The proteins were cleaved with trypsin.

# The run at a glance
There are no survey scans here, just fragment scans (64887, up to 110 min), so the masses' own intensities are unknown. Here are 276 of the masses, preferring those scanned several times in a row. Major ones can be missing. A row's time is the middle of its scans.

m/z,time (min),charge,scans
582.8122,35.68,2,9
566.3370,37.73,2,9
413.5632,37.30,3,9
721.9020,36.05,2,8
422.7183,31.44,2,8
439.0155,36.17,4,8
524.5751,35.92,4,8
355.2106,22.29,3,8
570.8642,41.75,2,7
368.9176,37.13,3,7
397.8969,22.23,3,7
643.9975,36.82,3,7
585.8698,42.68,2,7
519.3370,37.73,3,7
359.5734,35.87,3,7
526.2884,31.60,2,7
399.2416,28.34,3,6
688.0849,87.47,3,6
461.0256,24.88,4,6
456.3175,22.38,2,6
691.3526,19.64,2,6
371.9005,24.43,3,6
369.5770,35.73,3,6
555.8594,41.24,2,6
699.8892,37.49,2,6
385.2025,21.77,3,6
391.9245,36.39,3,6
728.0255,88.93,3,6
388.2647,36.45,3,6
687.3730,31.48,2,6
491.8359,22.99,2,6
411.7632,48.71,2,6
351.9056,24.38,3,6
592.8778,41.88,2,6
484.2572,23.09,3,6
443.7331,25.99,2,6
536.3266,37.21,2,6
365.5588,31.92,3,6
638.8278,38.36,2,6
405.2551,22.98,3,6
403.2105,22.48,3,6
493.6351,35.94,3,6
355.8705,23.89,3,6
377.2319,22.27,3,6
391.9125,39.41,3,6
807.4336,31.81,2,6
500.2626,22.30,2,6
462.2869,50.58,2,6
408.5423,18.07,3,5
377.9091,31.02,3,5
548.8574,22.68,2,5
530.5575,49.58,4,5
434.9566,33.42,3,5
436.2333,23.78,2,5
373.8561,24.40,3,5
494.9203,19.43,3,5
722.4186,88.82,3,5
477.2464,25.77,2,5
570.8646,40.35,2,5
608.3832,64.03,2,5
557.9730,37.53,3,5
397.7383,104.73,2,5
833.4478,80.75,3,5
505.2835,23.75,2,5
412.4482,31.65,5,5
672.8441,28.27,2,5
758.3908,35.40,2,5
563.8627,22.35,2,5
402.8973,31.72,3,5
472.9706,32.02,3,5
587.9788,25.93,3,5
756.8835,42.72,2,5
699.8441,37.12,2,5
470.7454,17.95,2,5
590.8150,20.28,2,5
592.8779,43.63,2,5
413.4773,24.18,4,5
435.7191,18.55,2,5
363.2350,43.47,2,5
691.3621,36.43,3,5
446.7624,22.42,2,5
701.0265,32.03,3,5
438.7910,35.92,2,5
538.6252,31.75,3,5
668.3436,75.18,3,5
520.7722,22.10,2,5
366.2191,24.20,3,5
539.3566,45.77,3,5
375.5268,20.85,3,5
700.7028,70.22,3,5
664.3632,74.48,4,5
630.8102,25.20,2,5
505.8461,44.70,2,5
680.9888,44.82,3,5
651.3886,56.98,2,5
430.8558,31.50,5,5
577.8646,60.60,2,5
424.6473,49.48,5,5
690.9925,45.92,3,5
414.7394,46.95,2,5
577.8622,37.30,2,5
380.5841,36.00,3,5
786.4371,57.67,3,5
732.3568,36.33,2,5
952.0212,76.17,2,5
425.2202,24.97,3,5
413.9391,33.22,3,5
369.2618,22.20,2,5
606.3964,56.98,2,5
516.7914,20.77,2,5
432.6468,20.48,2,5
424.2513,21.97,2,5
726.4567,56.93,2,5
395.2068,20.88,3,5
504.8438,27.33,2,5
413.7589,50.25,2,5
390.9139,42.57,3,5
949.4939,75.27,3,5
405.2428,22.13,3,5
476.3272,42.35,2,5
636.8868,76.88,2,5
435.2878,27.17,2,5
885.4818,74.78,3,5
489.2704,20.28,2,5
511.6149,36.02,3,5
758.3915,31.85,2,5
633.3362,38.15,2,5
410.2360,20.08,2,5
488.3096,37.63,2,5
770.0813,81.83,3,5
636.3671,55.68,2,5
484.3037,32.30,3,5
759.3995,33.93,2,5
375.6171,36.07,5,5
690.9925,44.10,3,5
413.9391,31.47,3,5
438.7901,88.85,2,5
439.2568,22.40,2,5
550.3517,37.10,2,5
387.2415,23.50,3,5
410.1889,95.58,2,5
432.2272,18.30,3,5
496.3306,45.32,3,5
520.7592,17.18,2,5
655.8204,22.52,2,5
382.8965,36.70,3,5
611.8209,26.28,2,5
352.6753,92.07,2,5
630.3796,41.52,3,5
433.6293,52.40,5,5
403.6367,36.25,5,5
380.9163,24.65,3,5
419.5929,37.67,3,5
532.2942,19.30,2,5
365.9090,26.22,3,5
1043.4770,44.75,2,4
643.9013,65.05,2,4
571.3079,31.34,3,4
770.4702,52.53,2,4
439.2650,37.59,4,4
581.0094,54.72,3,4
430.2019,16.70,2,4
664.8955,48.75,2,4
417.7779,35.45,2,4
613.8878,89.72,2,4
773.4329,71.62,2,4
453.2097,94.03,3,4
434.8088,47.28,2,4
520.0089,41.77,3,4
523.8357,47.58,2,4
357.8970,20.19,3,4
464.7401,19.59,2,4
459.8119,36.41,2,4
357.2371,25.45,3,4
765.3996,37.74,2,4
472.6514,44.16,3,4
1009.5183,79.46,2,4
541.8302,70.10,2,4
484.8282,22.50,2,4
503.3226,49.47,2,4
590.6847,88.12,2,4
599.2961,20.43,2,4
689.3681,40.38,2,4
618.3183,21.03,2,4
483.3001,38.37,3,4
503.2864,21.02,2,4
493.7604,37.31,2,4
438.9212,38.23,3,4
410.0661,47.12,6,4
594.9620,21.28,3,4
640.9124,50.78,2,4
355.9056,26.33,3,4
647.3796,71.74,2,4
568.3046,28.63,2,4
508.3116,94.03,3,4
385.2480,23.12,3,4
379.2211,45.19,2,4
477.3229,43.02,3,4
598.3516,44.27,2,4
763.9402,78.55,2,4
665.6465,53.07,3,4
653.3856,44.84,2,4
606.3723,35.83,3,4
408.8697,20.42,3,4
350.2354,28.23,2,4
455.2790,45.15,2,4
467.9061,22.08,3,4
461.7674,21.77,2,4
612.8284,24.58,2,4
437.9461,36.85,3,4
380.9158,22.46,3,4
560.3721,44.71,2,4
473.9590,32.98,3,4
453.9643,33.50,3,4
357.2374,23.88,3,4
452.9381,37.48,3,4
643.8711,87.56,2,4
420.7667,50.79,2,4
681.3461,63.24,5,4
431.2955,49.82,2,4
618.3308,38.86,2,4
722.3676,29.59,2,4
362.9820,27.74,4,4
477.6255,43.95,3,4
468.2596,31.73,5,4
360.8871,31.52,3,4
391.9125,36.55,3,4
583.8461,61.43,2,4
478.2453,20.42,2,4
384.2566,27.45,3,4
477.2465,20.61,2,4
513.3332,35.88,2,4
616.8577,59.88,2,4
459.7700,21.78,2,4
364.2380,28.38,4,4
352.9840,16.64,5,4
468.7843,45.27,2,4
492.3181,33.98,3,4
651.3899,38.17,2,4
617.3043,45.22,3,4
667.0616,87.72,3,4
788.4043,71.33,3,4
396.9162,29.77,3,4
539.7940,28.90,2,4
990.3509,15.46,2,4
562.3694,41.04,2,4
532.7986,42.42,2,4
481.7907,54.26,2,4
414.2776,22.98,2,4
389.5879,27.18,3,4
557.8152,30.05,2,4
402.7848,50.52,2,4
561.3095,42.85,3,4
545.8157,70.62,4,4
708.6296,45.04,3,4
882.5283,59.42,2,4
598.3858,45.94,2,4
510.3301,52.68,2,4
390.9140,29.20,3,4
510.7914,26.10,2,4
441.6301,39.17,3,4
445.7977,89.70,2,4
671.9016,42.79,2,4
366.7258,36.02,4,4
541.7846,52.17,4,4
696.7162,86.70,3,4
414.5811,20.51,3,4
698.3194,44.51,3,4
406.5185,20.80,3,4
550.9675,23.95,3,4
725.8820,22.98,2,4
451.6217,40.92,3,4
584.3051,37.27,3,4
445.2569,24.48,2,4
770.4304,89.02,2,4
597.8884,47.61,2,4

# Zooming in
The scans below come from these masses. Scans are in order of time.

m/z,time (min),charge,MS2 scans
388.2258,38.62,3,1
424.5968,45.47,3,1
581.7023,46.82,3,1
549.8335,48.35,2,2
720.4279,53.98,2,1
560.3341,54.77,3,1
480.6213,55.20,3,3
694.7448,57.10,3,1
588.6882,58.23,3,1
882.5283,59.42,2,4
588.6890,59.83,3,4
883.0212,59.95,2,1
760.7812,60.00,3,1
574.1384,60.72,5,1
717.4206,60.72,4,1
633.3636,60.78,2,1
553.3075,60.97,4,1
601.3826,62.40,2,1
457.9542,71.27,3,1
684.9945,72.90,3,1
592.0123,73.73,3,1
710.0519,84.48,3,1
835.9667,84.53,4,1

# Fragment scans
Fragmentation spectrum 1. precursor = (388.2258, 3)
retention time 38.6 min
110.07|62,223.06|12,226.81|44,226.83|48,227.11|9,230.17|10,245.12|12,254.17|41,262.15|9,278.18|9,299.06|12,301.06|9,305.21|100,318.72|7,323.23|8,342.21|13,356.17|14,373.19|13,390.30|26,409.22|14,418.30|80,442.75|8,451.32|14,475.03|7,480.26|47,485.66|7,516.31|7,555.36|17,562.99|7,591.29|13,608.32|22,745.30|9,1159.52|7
First choice: [TMTpro]-LHQAFSR, confident, 99%
Annotated peaks: 262.15 [y2], 409.22 [y3], 480.26 [y4], 608.32 [y5], 373.19 [y6 2+], 418.30 [b1], 555.36 [b2], 278.18 [b2 2+], 342.21 [b3 2+], 245.12 [y2-NH3], 591.29 [y5-NH3], 442.75 [b5-NH3 2+], 390.30 [a1], 110.07 [imm. H], 305.21 [intact tag]

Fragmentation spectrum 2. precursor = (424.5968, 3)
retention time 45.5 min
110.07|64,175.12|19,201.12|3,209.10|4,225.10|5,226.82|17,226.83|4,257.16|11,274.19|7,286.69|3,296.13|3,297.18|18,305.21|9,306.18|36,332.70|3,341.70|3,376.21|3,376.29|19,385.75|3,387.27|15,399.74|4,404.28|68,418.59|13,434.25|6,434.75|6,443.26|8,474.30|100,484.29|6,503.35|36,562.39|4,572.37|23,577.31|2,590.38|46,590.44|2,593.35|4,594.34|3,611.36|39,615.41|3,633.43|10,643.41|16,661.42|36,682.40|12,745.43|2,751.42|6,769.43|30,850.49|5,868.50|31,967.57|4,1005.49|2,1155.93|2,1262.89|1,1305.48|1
First choice: [TMTpro]-VVSAHSLVR, confident, 99%
Annotated peaks: 175.12 [y1], 274.19 [y2], 387.27 [y3], 474.30 [y4], 611.36 [y5], 306.18 [y5 2+], 682.40 [y6], 341.70 [y6 2+], 769.43 [y7], 868.50 [y8], 434.75 [y8 2+], 404.28 [b1], 503.35 [b2], 590.38 [b3], 661.42 [b4], 399.74 [b5 2+], 443.26 [b6 2+], 257.16 [y2-NH3], 593.35 [y5-H2O], 594.34 [y5-NH3], 297.18 [y5-H2O 2+], 332.70 [y6-H2O 2+], 751.42 [y7-H2O], 376.21 [y7-H2O 2+], 850.49 [y8-H2O], 572.37 [b3-H2O], 643.41 [b4-H2O], 434.25 [b6-H2O 2+], 376.29 [a1], 562.39 [a3], 633.43 [a4], 418.59 [p-H2O 3+], 201.12 [SL internal], 209.10 [AH internal], 225.10 [HS internal], 296.13 [SAH internal], 110.07 [imm. H], 305.21 [intact tag]

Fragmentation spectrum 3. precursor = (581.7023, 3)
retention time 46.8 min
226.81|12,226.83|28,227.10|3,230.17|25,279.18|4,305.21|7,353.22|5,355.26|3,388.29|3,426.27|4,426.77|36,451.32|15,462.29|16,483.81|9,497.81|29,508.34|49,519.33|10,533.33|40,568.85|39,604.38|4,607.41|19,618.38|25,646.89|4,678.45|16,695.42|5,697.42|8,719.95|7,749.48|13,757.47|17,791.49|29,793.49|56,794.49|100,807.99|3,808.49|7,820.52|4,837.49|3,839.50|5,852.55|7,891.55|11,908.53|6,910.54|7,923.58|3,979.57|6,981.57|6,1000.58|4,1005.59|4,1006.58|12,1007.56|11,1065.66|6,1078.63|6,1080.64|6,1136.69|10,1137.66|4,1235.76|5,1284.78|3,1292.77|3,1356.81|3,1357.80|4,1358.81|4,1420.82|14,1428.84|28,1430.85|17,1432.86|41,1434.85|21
First choice: [TMTpro]-K[TMTpro]DAAAAVGK[TMTpro], confident, 99%
Annotated peaks: 451.32 [y1], 508.34 [y2], 607.41 [y3], 678.45 [y4], 749.48 [y5], 820.52 [y6], 891.55 [y7], 1006.58 [y8], 852.55 [b2], 426.77 [b2 2+], 923.58 [b3], 462.29 [b3 2+], 497.81 [b4 2+], 1065.66 [b5], 533.33 [b5 2+], 1136.69 [b6], 568.85 [b6 2+], 1235.76 [b7], 618.38 [b7 2+], 1292.77 [b8], 646.89 [b8 2+], 305.21 [intact tag]

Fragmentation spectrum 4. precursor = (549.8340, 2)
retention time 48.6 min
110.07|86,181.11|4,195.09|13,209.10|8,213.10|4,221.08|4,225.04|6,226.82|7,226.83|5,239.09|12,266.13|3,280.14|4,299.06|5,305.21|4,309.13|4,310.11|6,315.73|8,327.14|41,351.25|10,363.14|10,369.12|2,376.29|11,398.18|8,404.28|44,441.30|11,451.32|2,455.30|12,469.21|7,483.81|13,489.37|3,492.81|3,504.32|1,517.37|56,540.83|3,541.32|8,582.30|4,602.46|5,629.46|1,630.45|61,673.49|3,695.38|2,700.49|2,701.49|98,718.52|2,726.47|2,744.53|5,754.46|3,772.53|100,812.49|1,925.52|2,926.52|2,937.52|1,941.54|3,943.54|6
First choice: [TMTpro]-VIIAAHGN, confident, 99%
Annotated peaks: 327.14 [y3], 398.18 [y4], 469.21 [y5], 582.30 [y6], 695.38 [y7], 404.28 [b1], 517.37 [b2], 630.45 [b3], 701.49 [b4], 772.53 [b5], 455.30 [b6 2+], 483.81 [b7 2+], 309.13 [y3-H2O], 310.11 [y3-NH3], 376.29 [a1], 489.37 [a2], 602.46 [a3], 673.49 [a4], 744.53 [a5], 540.83 [p-H2O 2+], 541.32 [p-NH3 2+], 181.11 [AH-CO internal], 195.09 [HG internal], 209.10 [AH internal], 266.13 [AHG internal], 280.14 [AAH internal], 110.07 [imm. H], 305.21 [intact tag]

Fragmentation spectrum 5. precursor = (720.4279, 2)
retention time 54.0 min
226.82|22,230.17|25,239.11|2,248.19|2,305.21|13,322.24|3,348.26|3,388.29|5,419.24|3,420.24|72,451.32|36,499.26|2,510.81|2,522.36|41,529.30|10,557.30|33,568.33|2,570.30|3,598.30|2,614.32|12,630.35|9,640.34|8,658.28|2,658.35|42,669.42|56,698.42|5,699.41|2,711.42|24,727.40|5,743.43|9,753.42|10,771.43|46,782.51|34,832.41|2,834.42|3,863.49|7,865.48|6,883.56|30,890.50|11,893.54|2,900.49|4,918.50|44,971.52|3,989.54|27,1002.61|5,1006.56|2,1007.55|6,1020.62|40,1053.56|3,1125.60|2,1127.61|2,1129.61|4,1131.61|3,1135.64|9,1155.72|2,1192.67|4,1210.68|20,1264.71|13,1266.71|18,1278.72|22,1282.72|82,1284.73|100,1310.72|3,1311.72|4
First choice: [TMTpro]-DHTLFAK[TMTpro], confident, 99%
Annotated peaks: 451.32 [y1], 522.36 [y2], 669.42 [y3], 782.51 [y4], 883.56 [y5], 1020.62 [y6], 510.81 [y6 2+], 420.24 [b1], 557.30 [b2], 658.35 [b3], 771.43 [b4], 918.50 [b5], 989.54 [b6], 1002.61 [y6-H2O], 640.34 [b3-H2O], 753.42 [b4-H2O], 900.49 [b5-H2O], 971.52 [b6-H2O], 529.30 [a2], 630.35 [a3], 743.43 [a4], 890.50 [a5], 711.42 [p-H2O 2+], 239.11 [HT internal], 499.26 [HTLF internal], 305.21 [intact tag]

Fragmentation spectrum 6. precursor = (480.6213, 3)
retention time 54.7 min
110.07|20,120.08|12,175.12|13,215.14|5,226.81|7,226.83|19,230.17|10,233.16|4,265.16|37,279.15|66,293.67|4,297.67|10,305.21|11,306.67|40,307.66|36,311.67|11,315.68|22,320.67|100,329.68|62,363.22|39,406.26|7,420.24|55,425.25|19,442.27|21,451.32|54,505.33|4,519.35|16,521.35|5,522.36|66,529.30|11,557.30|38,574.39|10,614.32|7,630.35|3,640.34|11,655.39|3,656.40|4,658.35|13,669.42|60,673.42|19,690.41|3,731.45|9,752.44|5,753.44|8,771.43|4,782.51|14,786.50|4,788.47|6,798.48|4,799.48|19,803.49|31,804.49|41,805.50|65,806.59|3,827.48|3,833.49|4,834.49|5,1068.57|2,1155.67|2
The same neutral mass as scan 5, in a different charge state. Shared peaks include that scan's b1, b2, b3, b4, y1, y2, y3 and y4.
First choice: [TMTpro]-DHTLFAK[TMTpro], confident, 99%
Annotated peaks: 451.32 [y1], 522.36 [y2], 669.42 [y3], 782.51 [y4], 420.24 [b1], 557.30 [b2], 279.15 [b2 2+], 658.35 [b3], 329.68 [b3 2+], 771.43 [b4], 505.33 [y2-NH3], 640.34 [b3-H2O], 320.67 [b3-H2O 2+], 529.30 [a2], 630.35 [a3], 215.14 [TL internal], 110.07 [imm. H], 120.08 [imm. F], 305.21 [intact tag]

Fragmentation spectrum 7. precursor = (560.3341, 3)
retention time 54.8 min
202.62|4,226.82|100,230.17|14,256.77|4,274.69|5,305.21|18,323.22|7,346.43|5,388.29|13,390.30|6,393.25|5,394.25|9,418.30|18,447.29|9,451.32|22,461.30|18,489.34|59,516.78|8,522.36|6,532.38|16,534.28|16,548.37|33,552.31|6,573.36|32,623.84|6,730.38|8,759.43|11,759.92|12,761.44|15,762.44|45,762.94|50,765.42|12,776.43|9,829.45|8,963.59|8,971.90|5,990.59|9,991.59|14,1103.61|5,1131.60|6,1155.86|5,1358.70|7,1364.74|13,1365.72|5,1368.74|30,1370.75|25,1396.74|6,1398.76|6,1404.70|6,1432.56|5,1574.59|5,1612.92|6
First choice: [TMTpro]-NDGRVWVPK[TMTpro], leaning, 65%
Annotated peaks: 451.32 [y1], 548.37 [y2], 274.69 [y2 2+], 573.36 [y7 2+], 534.28 [b2], 516.78 [b6 2+], 730.38 [b4-NH3], 829.45 [b5-NH3], 305.21 [intact tag]

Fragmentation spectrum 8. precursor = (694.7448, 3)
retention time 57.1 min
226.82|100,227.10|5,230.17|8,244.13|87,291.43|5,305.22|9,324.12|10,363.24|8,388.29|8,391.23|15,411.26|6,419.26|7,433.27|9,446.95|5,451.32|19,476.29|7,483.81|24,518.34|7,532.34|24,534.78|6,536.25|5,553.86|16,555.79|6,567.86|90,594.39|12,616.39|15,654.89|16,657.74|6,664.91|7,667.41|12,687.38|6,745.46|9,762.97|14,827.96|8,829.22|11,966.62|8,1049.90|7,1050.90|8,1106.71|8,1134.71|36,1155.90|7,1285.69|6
First choice: [TMTpro]-QK[TMTpro]TPAPPPVLSNPQ, confident, 99%
Annotated peaks: 244.13 [y2], 433.27 [b1], 966.62 [b3], 483.81 [b3 2+], 532.34 [b4 2+], 1134.71 [b5], 567.86 [b5 2+], 616.39 [b6 2+], 664.91 [b7 2+], 762.97 [b9 2+], 227.10 [y2-NH3], 1106.71 [a5], 391.23 [PPPV internal], 305.22 [intact tag]

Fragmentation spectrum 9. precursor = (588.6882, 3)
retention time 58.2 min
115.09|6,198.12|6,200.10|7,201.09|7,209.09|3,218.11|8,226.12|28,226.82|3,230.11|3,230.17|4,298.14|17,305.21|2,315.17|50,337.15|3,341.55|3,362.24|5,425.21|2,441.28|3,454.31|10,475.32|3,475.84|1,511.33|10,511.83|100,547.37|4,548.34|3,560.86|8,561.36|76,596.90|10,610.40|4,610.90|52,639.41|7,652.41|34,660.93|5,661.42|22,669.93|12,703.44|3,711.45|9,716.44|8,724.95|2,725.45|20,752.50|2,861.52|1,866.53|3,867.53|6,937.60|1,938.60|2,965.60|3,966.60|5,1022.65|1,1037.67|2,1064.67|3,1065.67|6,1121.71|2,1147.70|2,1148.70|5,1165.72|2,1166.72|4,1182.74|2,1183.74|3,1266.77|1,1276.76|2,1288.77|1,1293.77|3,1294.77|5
First choice: [TMTpro]-GIK[TMTpro]DVVTQPQA, confident, 99%
Annotated peaks: 218.11 [y2], 315.17 [y3], 362.24 [b1], 475.32 [b2], 454.31 [b3 2+], 1022.65 [b4], 511.83 [b4 2+], 1121.71 [b5], 561.36 [b5 2+], 610.90 [b6 2+], 661.42 [b7 2+], 725.45 [b8 2+], 200.10 [y2-H2O], 201.09 [y2-NH3], 298.14 [y3-NH3], 425.21 [y4-H2O], 652.41 [b7-H2O 2+], 716.44 [b8-H2O 2+], 198.12 [QP-CO internal], 226.12 [QP internal], 230.11 [TQ internal], 548.34 [K[TMTpro]D internal], 305.21 [intact tag]

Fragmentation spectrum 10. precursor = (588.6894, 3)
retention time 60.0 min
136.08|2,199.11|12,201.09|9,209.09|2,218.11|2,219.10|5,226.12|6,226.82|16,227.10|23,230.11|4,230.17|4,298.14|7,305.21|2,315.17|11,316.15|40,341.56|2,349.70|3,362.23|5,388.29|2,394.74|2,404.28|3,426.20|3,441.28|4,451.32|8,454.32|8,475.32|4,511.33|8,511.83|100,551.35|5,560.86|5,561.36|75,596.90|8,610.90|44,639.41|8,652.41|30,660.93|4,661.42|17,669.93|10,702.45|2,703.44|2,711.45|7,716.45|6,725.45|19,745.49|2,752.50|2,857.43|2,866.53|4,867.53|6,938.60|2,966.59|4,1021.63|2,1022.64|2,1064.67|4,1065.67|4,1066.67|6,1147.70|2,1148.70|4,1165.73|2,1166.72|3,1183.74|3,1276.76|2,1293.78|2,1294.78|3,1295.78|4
Same precursor as scan 9, but 2 min later. The peaks in common include that scan's b3 2+, b4 2+, b5 2+, b6 2+, b7 2+, b8 2+, y2 and y3.
First choice: [TMTpro]-GIK[TMTpro]DVVTQPQA, confident, 99%
Annotated peaks: 218.11 [y2], 315.17 [y3], 857.43 [y8], 362.23 [b1], 475.32 [b2], 454.32 [b3 2+], 511.83 [b4 2+], 561.36 [b5 2+], 610.90 [b6 2+], 661.42 [b7 2+], 725.45 [b8 2+], 201.09 [y2-NH3], 298.14 [y3-NH3], 426.20 [y4-NH3], 652.41 [b7-H2O 2+], 716.45 [b8-H2O 2+], 226.12 [QP internal], 230.11 [TQ internal], 305.21 [intact tag]

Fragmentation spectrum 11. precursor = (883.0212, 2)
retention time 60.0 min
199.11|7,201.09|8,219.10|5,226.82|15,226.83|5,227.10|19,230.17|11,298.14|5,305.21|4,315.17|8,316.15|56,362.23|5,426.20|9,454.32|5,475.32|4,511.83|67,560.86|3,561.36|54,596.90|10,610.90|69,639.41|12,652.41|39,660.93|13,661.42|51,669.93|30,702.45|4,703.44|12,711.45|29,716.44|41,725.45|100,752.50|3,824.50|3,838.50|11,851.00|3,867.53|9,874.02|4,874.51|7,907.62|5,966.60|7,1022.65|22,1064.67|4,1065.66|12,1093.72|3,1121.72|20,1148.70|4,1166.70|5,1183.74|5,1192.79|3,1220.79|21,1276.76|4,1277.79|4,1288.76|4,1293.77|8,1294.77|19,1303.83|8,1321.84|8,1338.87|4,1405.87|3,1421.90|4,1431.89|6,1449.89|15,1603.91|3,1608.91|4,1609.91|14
Compared with scan 10, the neutral mass is about 0.98 Da heavier. The peaks in common include that scan's b1, b2, b5 2+, b6 2+, b7 2+ and b8 2+. Moved by the same mass: scan 10's y2 to 219.10, y3 to 316.15.
First choice: [TMTpro]-GIK[TMTpro]DVVTQPQ[Deamidated]A, confident, 99%
Annotated peaks: 219.10 [y2], 316.15 [y3], 362.23 [b1], 475.32 [b2], 907.62 [b3], 1022.65 [b4], 1121.72 [b5], 561.36 [b5 2+], 1220.79 [b6], 610.90 [b6 2+], 1321.84 [b7], 661.42 [b7 2+], 1449.89 [b8], 725.45 [b8 2+], 838.50 [b10 2+], 201.09 [y2-H2O], 298.14 [y3-H2O], 426.20 [y4-H2O], 1303.83 [b7-H2O], 652.41 [b7-H2O 2+], 1431.89 [b8-H2O], 716.44 [b8-H2O 2+], 1093.72 [a5], 1192.79 [a6], 1421.90 [a8], 874.02 [p-H2O 2+], 874.51 [p-NH3 2+], 199.11 [PQ[Deamidated]-CO internal], 227.10 [PQ[Deamidated] internal], 305.21 [intact tag]

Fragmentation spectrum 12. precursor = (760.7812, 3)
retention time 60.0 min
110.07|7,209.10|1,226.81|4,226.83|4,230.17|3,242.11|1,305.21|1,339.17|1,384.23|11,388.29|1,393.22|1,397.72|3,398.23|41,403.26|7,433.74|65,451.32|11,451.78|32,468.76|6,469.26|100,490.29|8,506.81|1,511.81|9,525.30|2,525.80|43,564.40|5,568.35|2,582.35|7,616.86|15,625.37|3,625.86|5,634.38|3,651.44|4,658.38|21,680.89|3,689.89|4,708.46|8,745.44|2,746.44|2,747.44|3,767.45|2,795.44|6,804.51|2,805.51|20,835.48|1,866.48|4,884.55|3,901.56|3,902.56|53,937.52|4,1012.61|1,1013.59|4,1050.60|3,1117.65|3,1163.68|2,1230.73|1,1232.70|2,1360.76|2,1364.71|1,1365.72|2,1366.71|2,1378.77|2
First choice: [TMTpro]-GGAPAHAALLSQPPGSLK[TMTpro], confident, 99%
Annotated peaks: 451.32 [y1], 564.40 [y2], 651.44 [y3], 708.46 [y4], 805.51 [y5], 403.26 [y5 2+], 902.56 [y6], 451.78 [y6 2+], 1117.65 [y8], 1230.73 [y9], 490.29 [b3], 658.38 [b5], 795.44 [b6], 398.23 [b6 2+], 866.48 [b7], 433.74 [b7 2+], 937.52 [b8], 469.26 [b8 2+], 1050.60 [b9], 525.80 [b9 2+], 1163.68 [b10], 582.35 [b10 2+], 625.86 [b11 2+], 1378.77 [b12], 689.89 [b12 2+], 884.55 [y6-H2O], 1012.61 [y7-H2O], 1013.59 [y7-NH3], 506.81 [y7-H2O 2+], 1232.70 [b11-H2O], 616.86 [b11-H2O 2+], 1360.76 [b12-H2O], 680.89 [b12-H2O 2+], 767.45 [a6], 209.10 [AH internal], 242.11 [PGS internal], 339.17 [PPGS internal], 393.22 [HAAL internal], 110.07 [imm. H], 305.21 [intact tag]

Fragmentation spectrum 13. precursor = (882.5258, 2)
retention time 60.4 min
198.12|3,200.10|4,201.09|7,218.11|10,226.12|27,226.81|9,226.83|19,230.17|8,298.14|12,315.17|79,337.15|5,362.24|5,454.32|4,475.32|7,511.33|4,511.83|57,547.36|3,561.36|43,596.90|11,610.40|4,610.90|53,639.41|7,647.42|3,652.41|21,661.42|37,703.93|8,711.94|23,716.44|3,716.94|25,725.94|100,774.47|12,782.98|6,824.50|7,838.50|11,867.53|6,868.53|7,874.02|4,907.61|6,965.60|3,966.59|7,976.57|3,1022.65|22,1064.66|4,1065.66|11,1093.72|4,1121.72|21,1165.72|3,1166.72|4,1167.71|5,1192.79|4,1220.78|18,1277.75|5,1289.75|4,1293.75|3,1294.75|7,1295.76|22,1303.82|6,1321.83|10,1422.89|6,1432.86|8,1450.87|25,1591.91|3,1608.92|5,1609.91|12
Same neutral mass as scan 9, in a different charge state, but 2 min later. Recurring here: that scan's b2, b4, b5, b5 2+, b6 2+, b7 2+, y2 and y3.
First choice: [TMTpro]-GIK[TMTpro]DVVTQPQA, confident, 99%
Annotated peaks: 218.11 [y2], 315.17 [y3], 362.24 [b1], 475.32 [b2], 907.61 [b3], 1022.65 [b4], 1121.72 [b5], 561.36 [b5 2+], 1220.78 [b6], 610.90 [b6 2+], 1321.83 [b7], 661.42 [b7 2+], 200.10 [y2-H2O], 201.09 [y2-NH3], 298.14 [y3-NH3], 1303.82 [b7-H2O], 652.41 [b7-H2O 2+], 1432.86 [b8-NH3], 716.44 [b8-H2O 2+], 716.94 [b8-NH3 2+], 1093.72 [a5], 1192.79 [a6], 874.02 [p-NH3 2+], 198.12 [QP-CO internal], 226.12 [QP internal]

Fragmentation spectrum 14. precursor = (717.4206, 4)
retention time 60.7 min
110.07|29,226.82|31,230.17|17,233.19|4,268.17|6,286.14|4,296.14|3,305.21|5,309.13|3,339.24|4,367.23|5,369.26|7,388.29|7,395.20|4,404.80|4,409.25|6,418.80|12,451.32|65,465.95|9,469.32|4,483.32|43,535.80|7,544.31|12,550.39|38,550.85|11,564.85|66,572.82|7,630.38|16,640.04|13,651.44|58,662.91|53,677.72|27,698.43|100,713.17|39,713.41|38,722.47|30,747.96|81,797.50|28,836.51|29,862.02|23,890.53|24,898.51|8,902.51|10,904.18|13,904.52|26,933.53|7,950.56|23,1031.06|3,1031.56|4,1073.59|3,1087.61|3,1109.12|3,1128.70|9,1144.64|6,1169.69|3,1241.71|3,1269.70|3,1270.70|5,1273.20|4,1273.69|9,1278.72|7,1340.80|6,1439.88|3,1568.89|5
First choice: [TMTpro]-K[TMTpro]VEYPVAVVEGHNNATVK[TMTpro], confident, 99%
Annotated peaks: 451.32 [y1], 550.39 [y2], 651.44 [y3], 722.47 [y4], 836.51 [y5], 950.56 [y6], 1087.61 [y7], 544.31 [y7 2+], 1144.64 [y8], 572.82 [y8 2+], 1273.69 [y9], 369.26 [b1 2+], 418.80 [b2 2+], 483.32 [b3 2+], 1128.70 [b4], 564.85 [b4 2+], 662.91 [b6 2+], 698.43 [b7 2+], 747.96 [b8 2+], 797.50 [b9 2+], 862.02 [b10 2+], 890.53 [b11 2+], 677.72 [b13 3+], 933.53 [y6-NH3], 535.80 [y7-NH3 2+], 713.17 [p-NH3 4+], 268.17 [PVA internal], 286.14 [VEG internal], 309.13 [GHN internal], 367.23 [PVAV internal], 110.07 [imm. H], 305.21 [intact tag], 713.41 [p-NH3 4+ iso1]

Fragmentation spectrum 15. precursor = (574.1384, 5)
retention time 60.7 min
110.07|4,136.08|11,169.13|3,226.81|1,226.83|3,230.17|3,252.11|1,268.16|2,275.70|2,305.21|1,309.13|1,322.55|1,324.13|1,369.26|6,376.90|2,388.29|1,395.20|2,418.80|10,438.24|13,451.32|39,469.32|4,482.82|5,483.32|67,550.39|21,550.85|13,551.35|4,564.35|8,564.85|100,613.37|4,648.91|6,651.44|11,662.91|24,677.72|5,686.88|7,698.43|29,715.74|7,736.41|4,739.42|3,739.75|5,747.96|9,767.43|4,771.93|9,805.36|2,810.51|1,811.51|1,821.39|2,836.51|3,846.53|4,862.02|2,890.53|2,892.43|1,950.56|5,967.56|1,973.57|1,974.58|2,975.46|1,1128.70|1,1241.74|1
The same neutral mass as scan 14, in a different charge state and at about the same time. Shared peaks include that scan's b10 2+, b11 2+, b13 3+, y1, y2, y3, y5 and y6.
First choice: [TMTpro]-K[TMTpro]VEYPVAVVEGHNNATVK[TMTpro], confident, 99%
Annotated peaks: 451.32 [y1], 550.39 [y2], 275.70 [y2 2+], 651.44 [y3], 836.51 [y5], 950.56 [y6], 686.88 [y10 2+], 736.41 [y11 2+], 771.93 [y12 2+], 369.26 [b1 2+], 418.80 [b2 2+], 483.32 [b3 2+], 1128.70 [b4], 564.85 [b4 2+], 613.37 [b5 2+], 662.91 [b6 2+], 698.43 [b7 2+], 747.96 [b8 2+], 862.02 [b10 2+], 890.53 [b11 2+], 677.72 [b13 3+], 715.74 [b14 3+], 739.42 [b15 3+], 252.11 [HN internal], 268.16 [PVA internal], 309.13 [GHN internal], 324.13 [EGH internal], 110.07 [imm. H], 136.08 [imm. Y], 305.21 [intact tag], 739.75 [b15 3+ iso1]

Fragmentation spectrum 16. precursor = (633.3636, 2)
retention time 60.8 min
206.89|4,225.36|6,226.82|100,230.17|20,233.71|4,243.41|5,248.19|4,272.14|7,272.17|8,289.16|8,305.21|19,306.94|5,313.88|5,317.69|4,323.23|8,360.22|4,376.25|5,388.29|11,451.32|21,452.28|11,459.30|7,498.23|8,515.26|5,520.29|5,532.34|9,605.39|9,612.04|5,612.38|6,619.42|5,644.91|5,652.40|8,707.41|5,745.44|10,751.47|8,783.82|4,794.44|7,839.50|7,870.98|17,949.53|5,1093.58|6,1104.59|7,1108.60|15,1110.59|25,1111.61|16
First choice: [TMTpro]-FISVPENR, fairly confident, 90%
Annotated peaks: 289.16 [y2], 515.26 [y4], 452.28 [b1], 652.40 [b3], 751.47 [b4], 272.14 [y2-NH3], 498.23 [y4-NH3], 305.21 [intact tag]

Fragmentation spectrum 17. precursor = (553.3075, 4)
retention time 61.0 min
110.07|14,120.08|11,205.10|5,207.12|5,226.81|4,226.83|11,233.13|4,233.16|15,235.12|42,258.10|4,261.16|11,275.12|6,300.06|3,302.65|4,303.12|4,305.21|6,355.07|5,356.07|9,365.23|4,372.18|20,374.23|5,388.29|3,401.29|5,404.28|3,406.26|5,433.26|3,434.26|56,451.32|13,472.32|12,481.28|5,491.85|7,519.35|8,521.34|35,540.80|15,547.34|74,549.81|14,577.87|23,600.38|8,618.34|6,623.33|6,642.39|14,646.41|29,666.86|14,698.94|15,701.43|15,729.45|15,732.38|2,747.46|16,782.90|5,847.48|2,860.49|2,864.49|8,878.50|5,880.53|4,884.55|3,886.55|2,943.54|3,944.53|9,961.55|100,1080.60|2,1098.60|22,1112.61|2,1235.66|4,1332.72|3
First choice: [TMTpro]-ELVTMPHHPYTQALIR, confident, 99%
Annotated peaks: 401.29 [y3], 472.32 [y4], 600.38 [y5], 701.43 [y6], 864.49 [y7], 961.55 [y8], 481.28 [y8 2+], 1098.60 [y9], 549.81 [y9 2+], 1235.66 [y10], 618.34 [y10 2+], 1332.72 [y11], 666.86 [y11 2+], 732.38 [y12 2+], 782.90 [y13 2+], 434.26 [b1], 547.34 [b2], 646.41 [b3], 747.46 [b4], 878.50 [b5], 1112.61 [b7], 943.54 [y8-H2O], 944.53 [y8-NH3], 1080.60 [y9-H2O], 540.80 [y9-H2O 2+], 729.45 [b4-H2O], 860.49 [b5-H2O], 406.26 [a1], 519.35 [a2], 207.12 [PH-CO internal], 235.12 [PH internal], 275.12 [HH internal], 372.18 [PHH internal], 110.07 [imm. H], 305.21 [intact tag]

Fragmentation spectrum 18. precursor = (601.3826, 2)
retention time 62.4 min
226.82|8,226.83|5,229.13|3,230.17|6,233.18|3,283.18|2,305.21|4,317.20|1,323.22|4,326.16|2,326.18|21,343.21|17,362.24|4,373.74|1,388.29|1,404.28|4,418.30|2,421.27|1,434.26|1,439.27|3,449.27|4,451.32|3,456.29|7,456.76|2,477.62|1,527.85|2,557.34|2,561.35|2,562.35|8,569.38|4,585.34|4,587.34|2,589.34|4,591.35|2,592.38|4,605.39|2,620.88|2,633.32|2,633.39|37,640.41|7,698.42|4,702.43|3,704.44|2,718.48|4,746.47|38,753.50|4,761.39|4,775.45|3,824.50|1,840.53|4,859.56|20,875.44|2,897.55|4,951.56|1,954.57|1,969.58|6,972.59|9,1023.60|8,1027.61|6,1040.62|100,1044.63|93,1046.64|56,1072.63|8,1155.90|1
First choice: [TMTpro]-GSLAIIPAR, confident, 99%
Annotated peaks: 343.21 [y3], 456.29 [y4], 569.38 [y5], 640.41 [y6], 753.50 [y7], 840.53 [y8], 362.24 [b1], 449.27 [b2], 562.35 [b3], 633.39 [b4], 746.47 [b5], 859.56 [b6], 229.13 [y2-NH3], 326.18 [y3-NH3], 439.27 [y4-NH3], 421.27 [a2], 605.39 [a4], 718.48 [a5], 592.38 [p-H2O 2+], 305.21 [intact tag]

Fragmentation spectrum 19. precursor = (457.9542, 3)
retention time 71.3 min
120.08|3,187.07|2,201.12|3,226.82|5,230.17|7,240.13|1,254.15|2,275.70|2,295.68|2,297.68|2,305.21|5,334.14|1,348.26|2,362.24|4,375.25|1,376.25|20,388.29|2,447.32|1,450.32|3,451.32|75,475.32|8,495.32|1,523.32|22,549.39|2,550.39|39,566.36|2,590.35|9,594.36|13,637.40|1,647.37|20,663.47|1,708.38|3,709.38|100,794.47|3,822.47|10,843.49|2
First choice: [TMTpro]-AFADIVK[TMTpro], confident, 99%
Annotated peaks: 451.32 [y1], 550.39 [y2], 275.70 [y2 2+], 663.47 [y3], 376.25 [b1], 523.32 [b2], 594.36 [b3], 709.38 [b4], 822.47 [b5], 348.26 [a1], 495.32 [a2], 566.36 [a3], 794.47 [a5], 187.07 [AD internal], 334.14 [FAD internal], 120.08 [imm. F], 305.21 [intact tag]

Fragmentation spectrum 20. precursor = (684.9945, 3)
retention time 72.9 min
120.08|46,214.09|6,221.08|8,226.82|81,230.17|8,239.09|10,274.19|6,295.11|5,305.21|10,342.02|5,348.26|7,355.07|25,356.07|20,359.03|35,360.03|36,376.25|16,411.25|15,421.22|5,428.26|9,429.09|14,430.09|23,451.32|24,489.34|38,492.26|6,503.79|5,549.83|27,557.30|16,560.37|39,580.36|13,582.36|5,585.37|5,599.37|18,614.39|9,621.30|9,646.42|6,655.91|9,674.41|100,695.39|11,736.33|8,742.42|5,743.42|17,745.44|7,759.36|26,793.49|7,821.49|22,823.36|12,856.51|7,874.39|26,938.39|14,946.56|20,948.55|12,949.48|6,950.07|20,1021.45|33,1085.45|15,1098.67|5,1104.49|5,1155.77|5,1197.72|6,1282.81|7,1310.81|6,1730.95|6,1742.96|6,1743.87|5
First choice: [TMTpro]-ALANFM[Oxidation]FDSDEAM[Oxidation]VR, confident, 99%
Annotated peaks: 274.19 [y2], 421.22 [y3], 492.26 [y4], 621.30 [y5], 736.33 [y6], 823.36 [y7], 938.39 [y8], 1085.45 [y9], 376.25 [b1], 489.34 [b2], 560.37 [b3], 674.41 [b4], 821.49 [b5], 428.26 [y4-CH4SO], 557.30 [y5-CH4SO], 759.36 [y7-CH4SO], 874.39 [y8-CH4SO], 1021.45 [y9-CH4SO], 348.26 [a1], 646.42 [a4], 793.49 [a5], 120.08 [imm. F], 305.21 [intact tag]
Looks chimeric with: [TMTpro]-GRLPQLEVIYEK[TMTpro] (3+), giving 451.32 [y1], 580.36 [y2], 743.42 [y3], 856.51 [y4], 1197.72 [b8], 1310.81 [b9]

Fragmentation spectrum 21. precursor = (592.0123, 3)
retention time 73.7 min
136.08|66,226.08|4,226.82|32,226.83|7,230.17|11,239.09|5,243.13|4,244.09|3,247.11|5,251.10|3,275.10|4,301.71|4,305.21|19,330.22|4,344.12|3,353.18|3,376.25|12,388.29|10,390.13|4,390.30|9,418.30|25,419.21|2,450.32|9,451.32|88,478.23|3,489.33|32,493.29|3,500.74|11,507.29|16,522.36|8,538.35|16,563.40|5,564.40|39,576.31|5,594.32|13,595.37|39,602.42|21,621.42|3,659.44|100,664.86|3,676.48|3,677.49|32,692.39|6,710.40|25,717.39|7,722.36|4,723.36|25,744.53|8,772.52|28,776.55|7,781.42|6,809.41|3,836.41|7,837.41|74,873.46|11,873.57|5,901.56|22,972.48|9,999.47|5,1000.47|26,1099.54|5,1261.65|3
First choice: [TMTpro]-IALGIEYDGSK[TMTpro], confident, 99%
Annotated peaks: 451.32 [y1], 538.35 [y2], 595.37 [y3], 710.40 [y4], 873.46 [y5], 418.30 [b1], 489.33 [b2], 602.42 [b3], 659.44 [b4], 772.52 [b5], 901.56 [b6], 692.39 [y4-H2O], 390.30 [a1], 744.53 [a5], 873.57 [a6], 243.13 [IE internal], 136.08 [imm. Y], 305.21 [intact tag]

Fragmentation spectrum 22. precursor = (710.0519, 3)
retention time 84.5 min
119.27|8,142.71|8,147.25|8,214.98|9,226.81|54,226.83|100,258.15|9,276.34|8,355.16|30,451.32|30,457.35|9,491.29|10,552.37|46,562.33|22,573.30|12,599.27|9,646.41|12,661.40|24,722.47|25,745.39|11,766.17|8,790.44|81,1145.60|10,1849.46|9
First choice: [TMTpro]-WAVEPGAEMMGLTK[TMTpro], confident, 99%
Annotated peaks: 451.32 [y1], 552.37 [y2], 722.47 [y4], 491.29 [b1], 562.33 [b2], 661.40 [b3], 790.44 [b4], 355.16 [EPGA internal]

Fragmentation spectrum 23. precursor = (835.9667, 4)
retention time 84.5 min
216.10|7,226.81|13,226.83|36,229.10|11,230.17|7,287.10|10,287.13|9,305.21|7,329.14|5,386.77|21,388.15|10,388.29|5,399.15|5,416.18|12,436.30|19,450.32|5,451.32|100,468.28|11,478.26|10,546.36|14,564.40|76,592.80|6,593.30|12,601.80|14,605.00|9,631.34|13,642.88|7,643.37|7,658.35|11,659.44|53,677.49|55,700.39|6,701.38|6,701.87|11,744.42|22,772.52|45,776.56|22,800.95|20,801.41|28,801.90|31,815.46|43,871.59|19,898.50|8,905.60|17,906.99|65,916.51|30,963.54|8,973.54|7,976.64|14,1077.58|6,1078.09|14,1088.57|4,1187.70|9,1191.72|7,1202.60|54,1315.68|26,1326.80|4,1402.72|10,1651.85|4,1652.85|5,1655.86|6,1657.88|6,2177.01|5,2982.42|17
First choice: [TMTpro]-GALLLVSDNPMIPDGVK[TMTpro]TEESDK[TMTpro], fairly confident, 90%
Annotated peaks: 451.32 [y1], 800.95 [y9 2+], 906.99 [y11 2+], 605.00 [y11 3+], 963.54 [y12 2+], 1077.58 [y14 2+], 546.36 [b3], 659.44 [b4], 772.52 [b5], 871.59 [b6], 1187.70 [b9], 416.18 [VSDN internal], 305.21 [intact tag], 1078.09 [y14 2+ iso1]

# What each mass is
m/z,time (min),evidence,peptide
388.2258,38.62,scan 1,[TMTpro]-LHQAFSR
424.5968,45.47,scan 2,[TMTpro]-VVSAHSLVR
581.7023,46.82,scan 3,[TMTpro]-K[TMTpro]DAAAAVGK[TMTpro]
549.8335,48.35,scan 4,[TMTpro]-VIIAAHGN
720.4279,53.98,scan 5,[TMTpro]-DHTLFAK[TMTpro]
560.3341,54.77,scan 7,[TMTpro]-NDGRVWVPK[TMTpro] (uncertain)
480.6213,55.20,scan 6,[TMTpro]-DHTLFAK[TMTpro]
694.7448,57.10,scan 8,[TMTpro]-QK[TMTpro]TPAPPPVLSNPQ
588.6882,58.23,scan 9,[TMTpro]-GIK[TMTpro]DVVTQPQA
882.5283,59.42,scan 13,[TMTpro]-GIK[TMTpro]DVVTQPQA
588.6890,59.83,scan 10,[TMTpro]-GIK[TMTpro]DVVTQPQA
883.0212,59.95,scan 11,[TMTpro]-GIK[TMTpro]DVVTQPQ[Deamidated]A
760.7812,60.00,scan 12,[TMTpro]-GGAPAHAALLSQPPGSLK[TMTpro]
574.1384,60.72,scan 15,[TMTpro]-K[TMTpro]VEYPVAVVEGHNNATVK[TMTpro]
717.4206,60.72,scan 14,[TMTpro]-K[TMTpro]VEYPVAVVEGHNNATVK[TMTpro]
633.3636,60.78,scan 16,[TMTpro]-FISVPENR
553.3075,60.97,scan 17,[TMTpro]-ELVTMPHHPYTQALIR
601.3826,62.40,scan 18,[TMTpro]-GSLAIIPAR
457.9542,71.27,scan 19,[TMTpro]-AFADIVK[TMTpro]
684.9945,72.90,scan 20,[TMTpro]-ALANFM[Oxidation]FDSDEAM[Oxidation]VR
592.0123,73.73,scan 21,[TMTpro]-IALGIEYDGSK[TMTpro]
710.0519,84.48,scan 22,[TMTpro]-WAVEPGAEMMGLTK[TMTpro]
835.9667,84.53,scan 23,[TMTpro]-GALLLVSDNPMIPDGVK[TMTpro]TEESDK[TMTpro]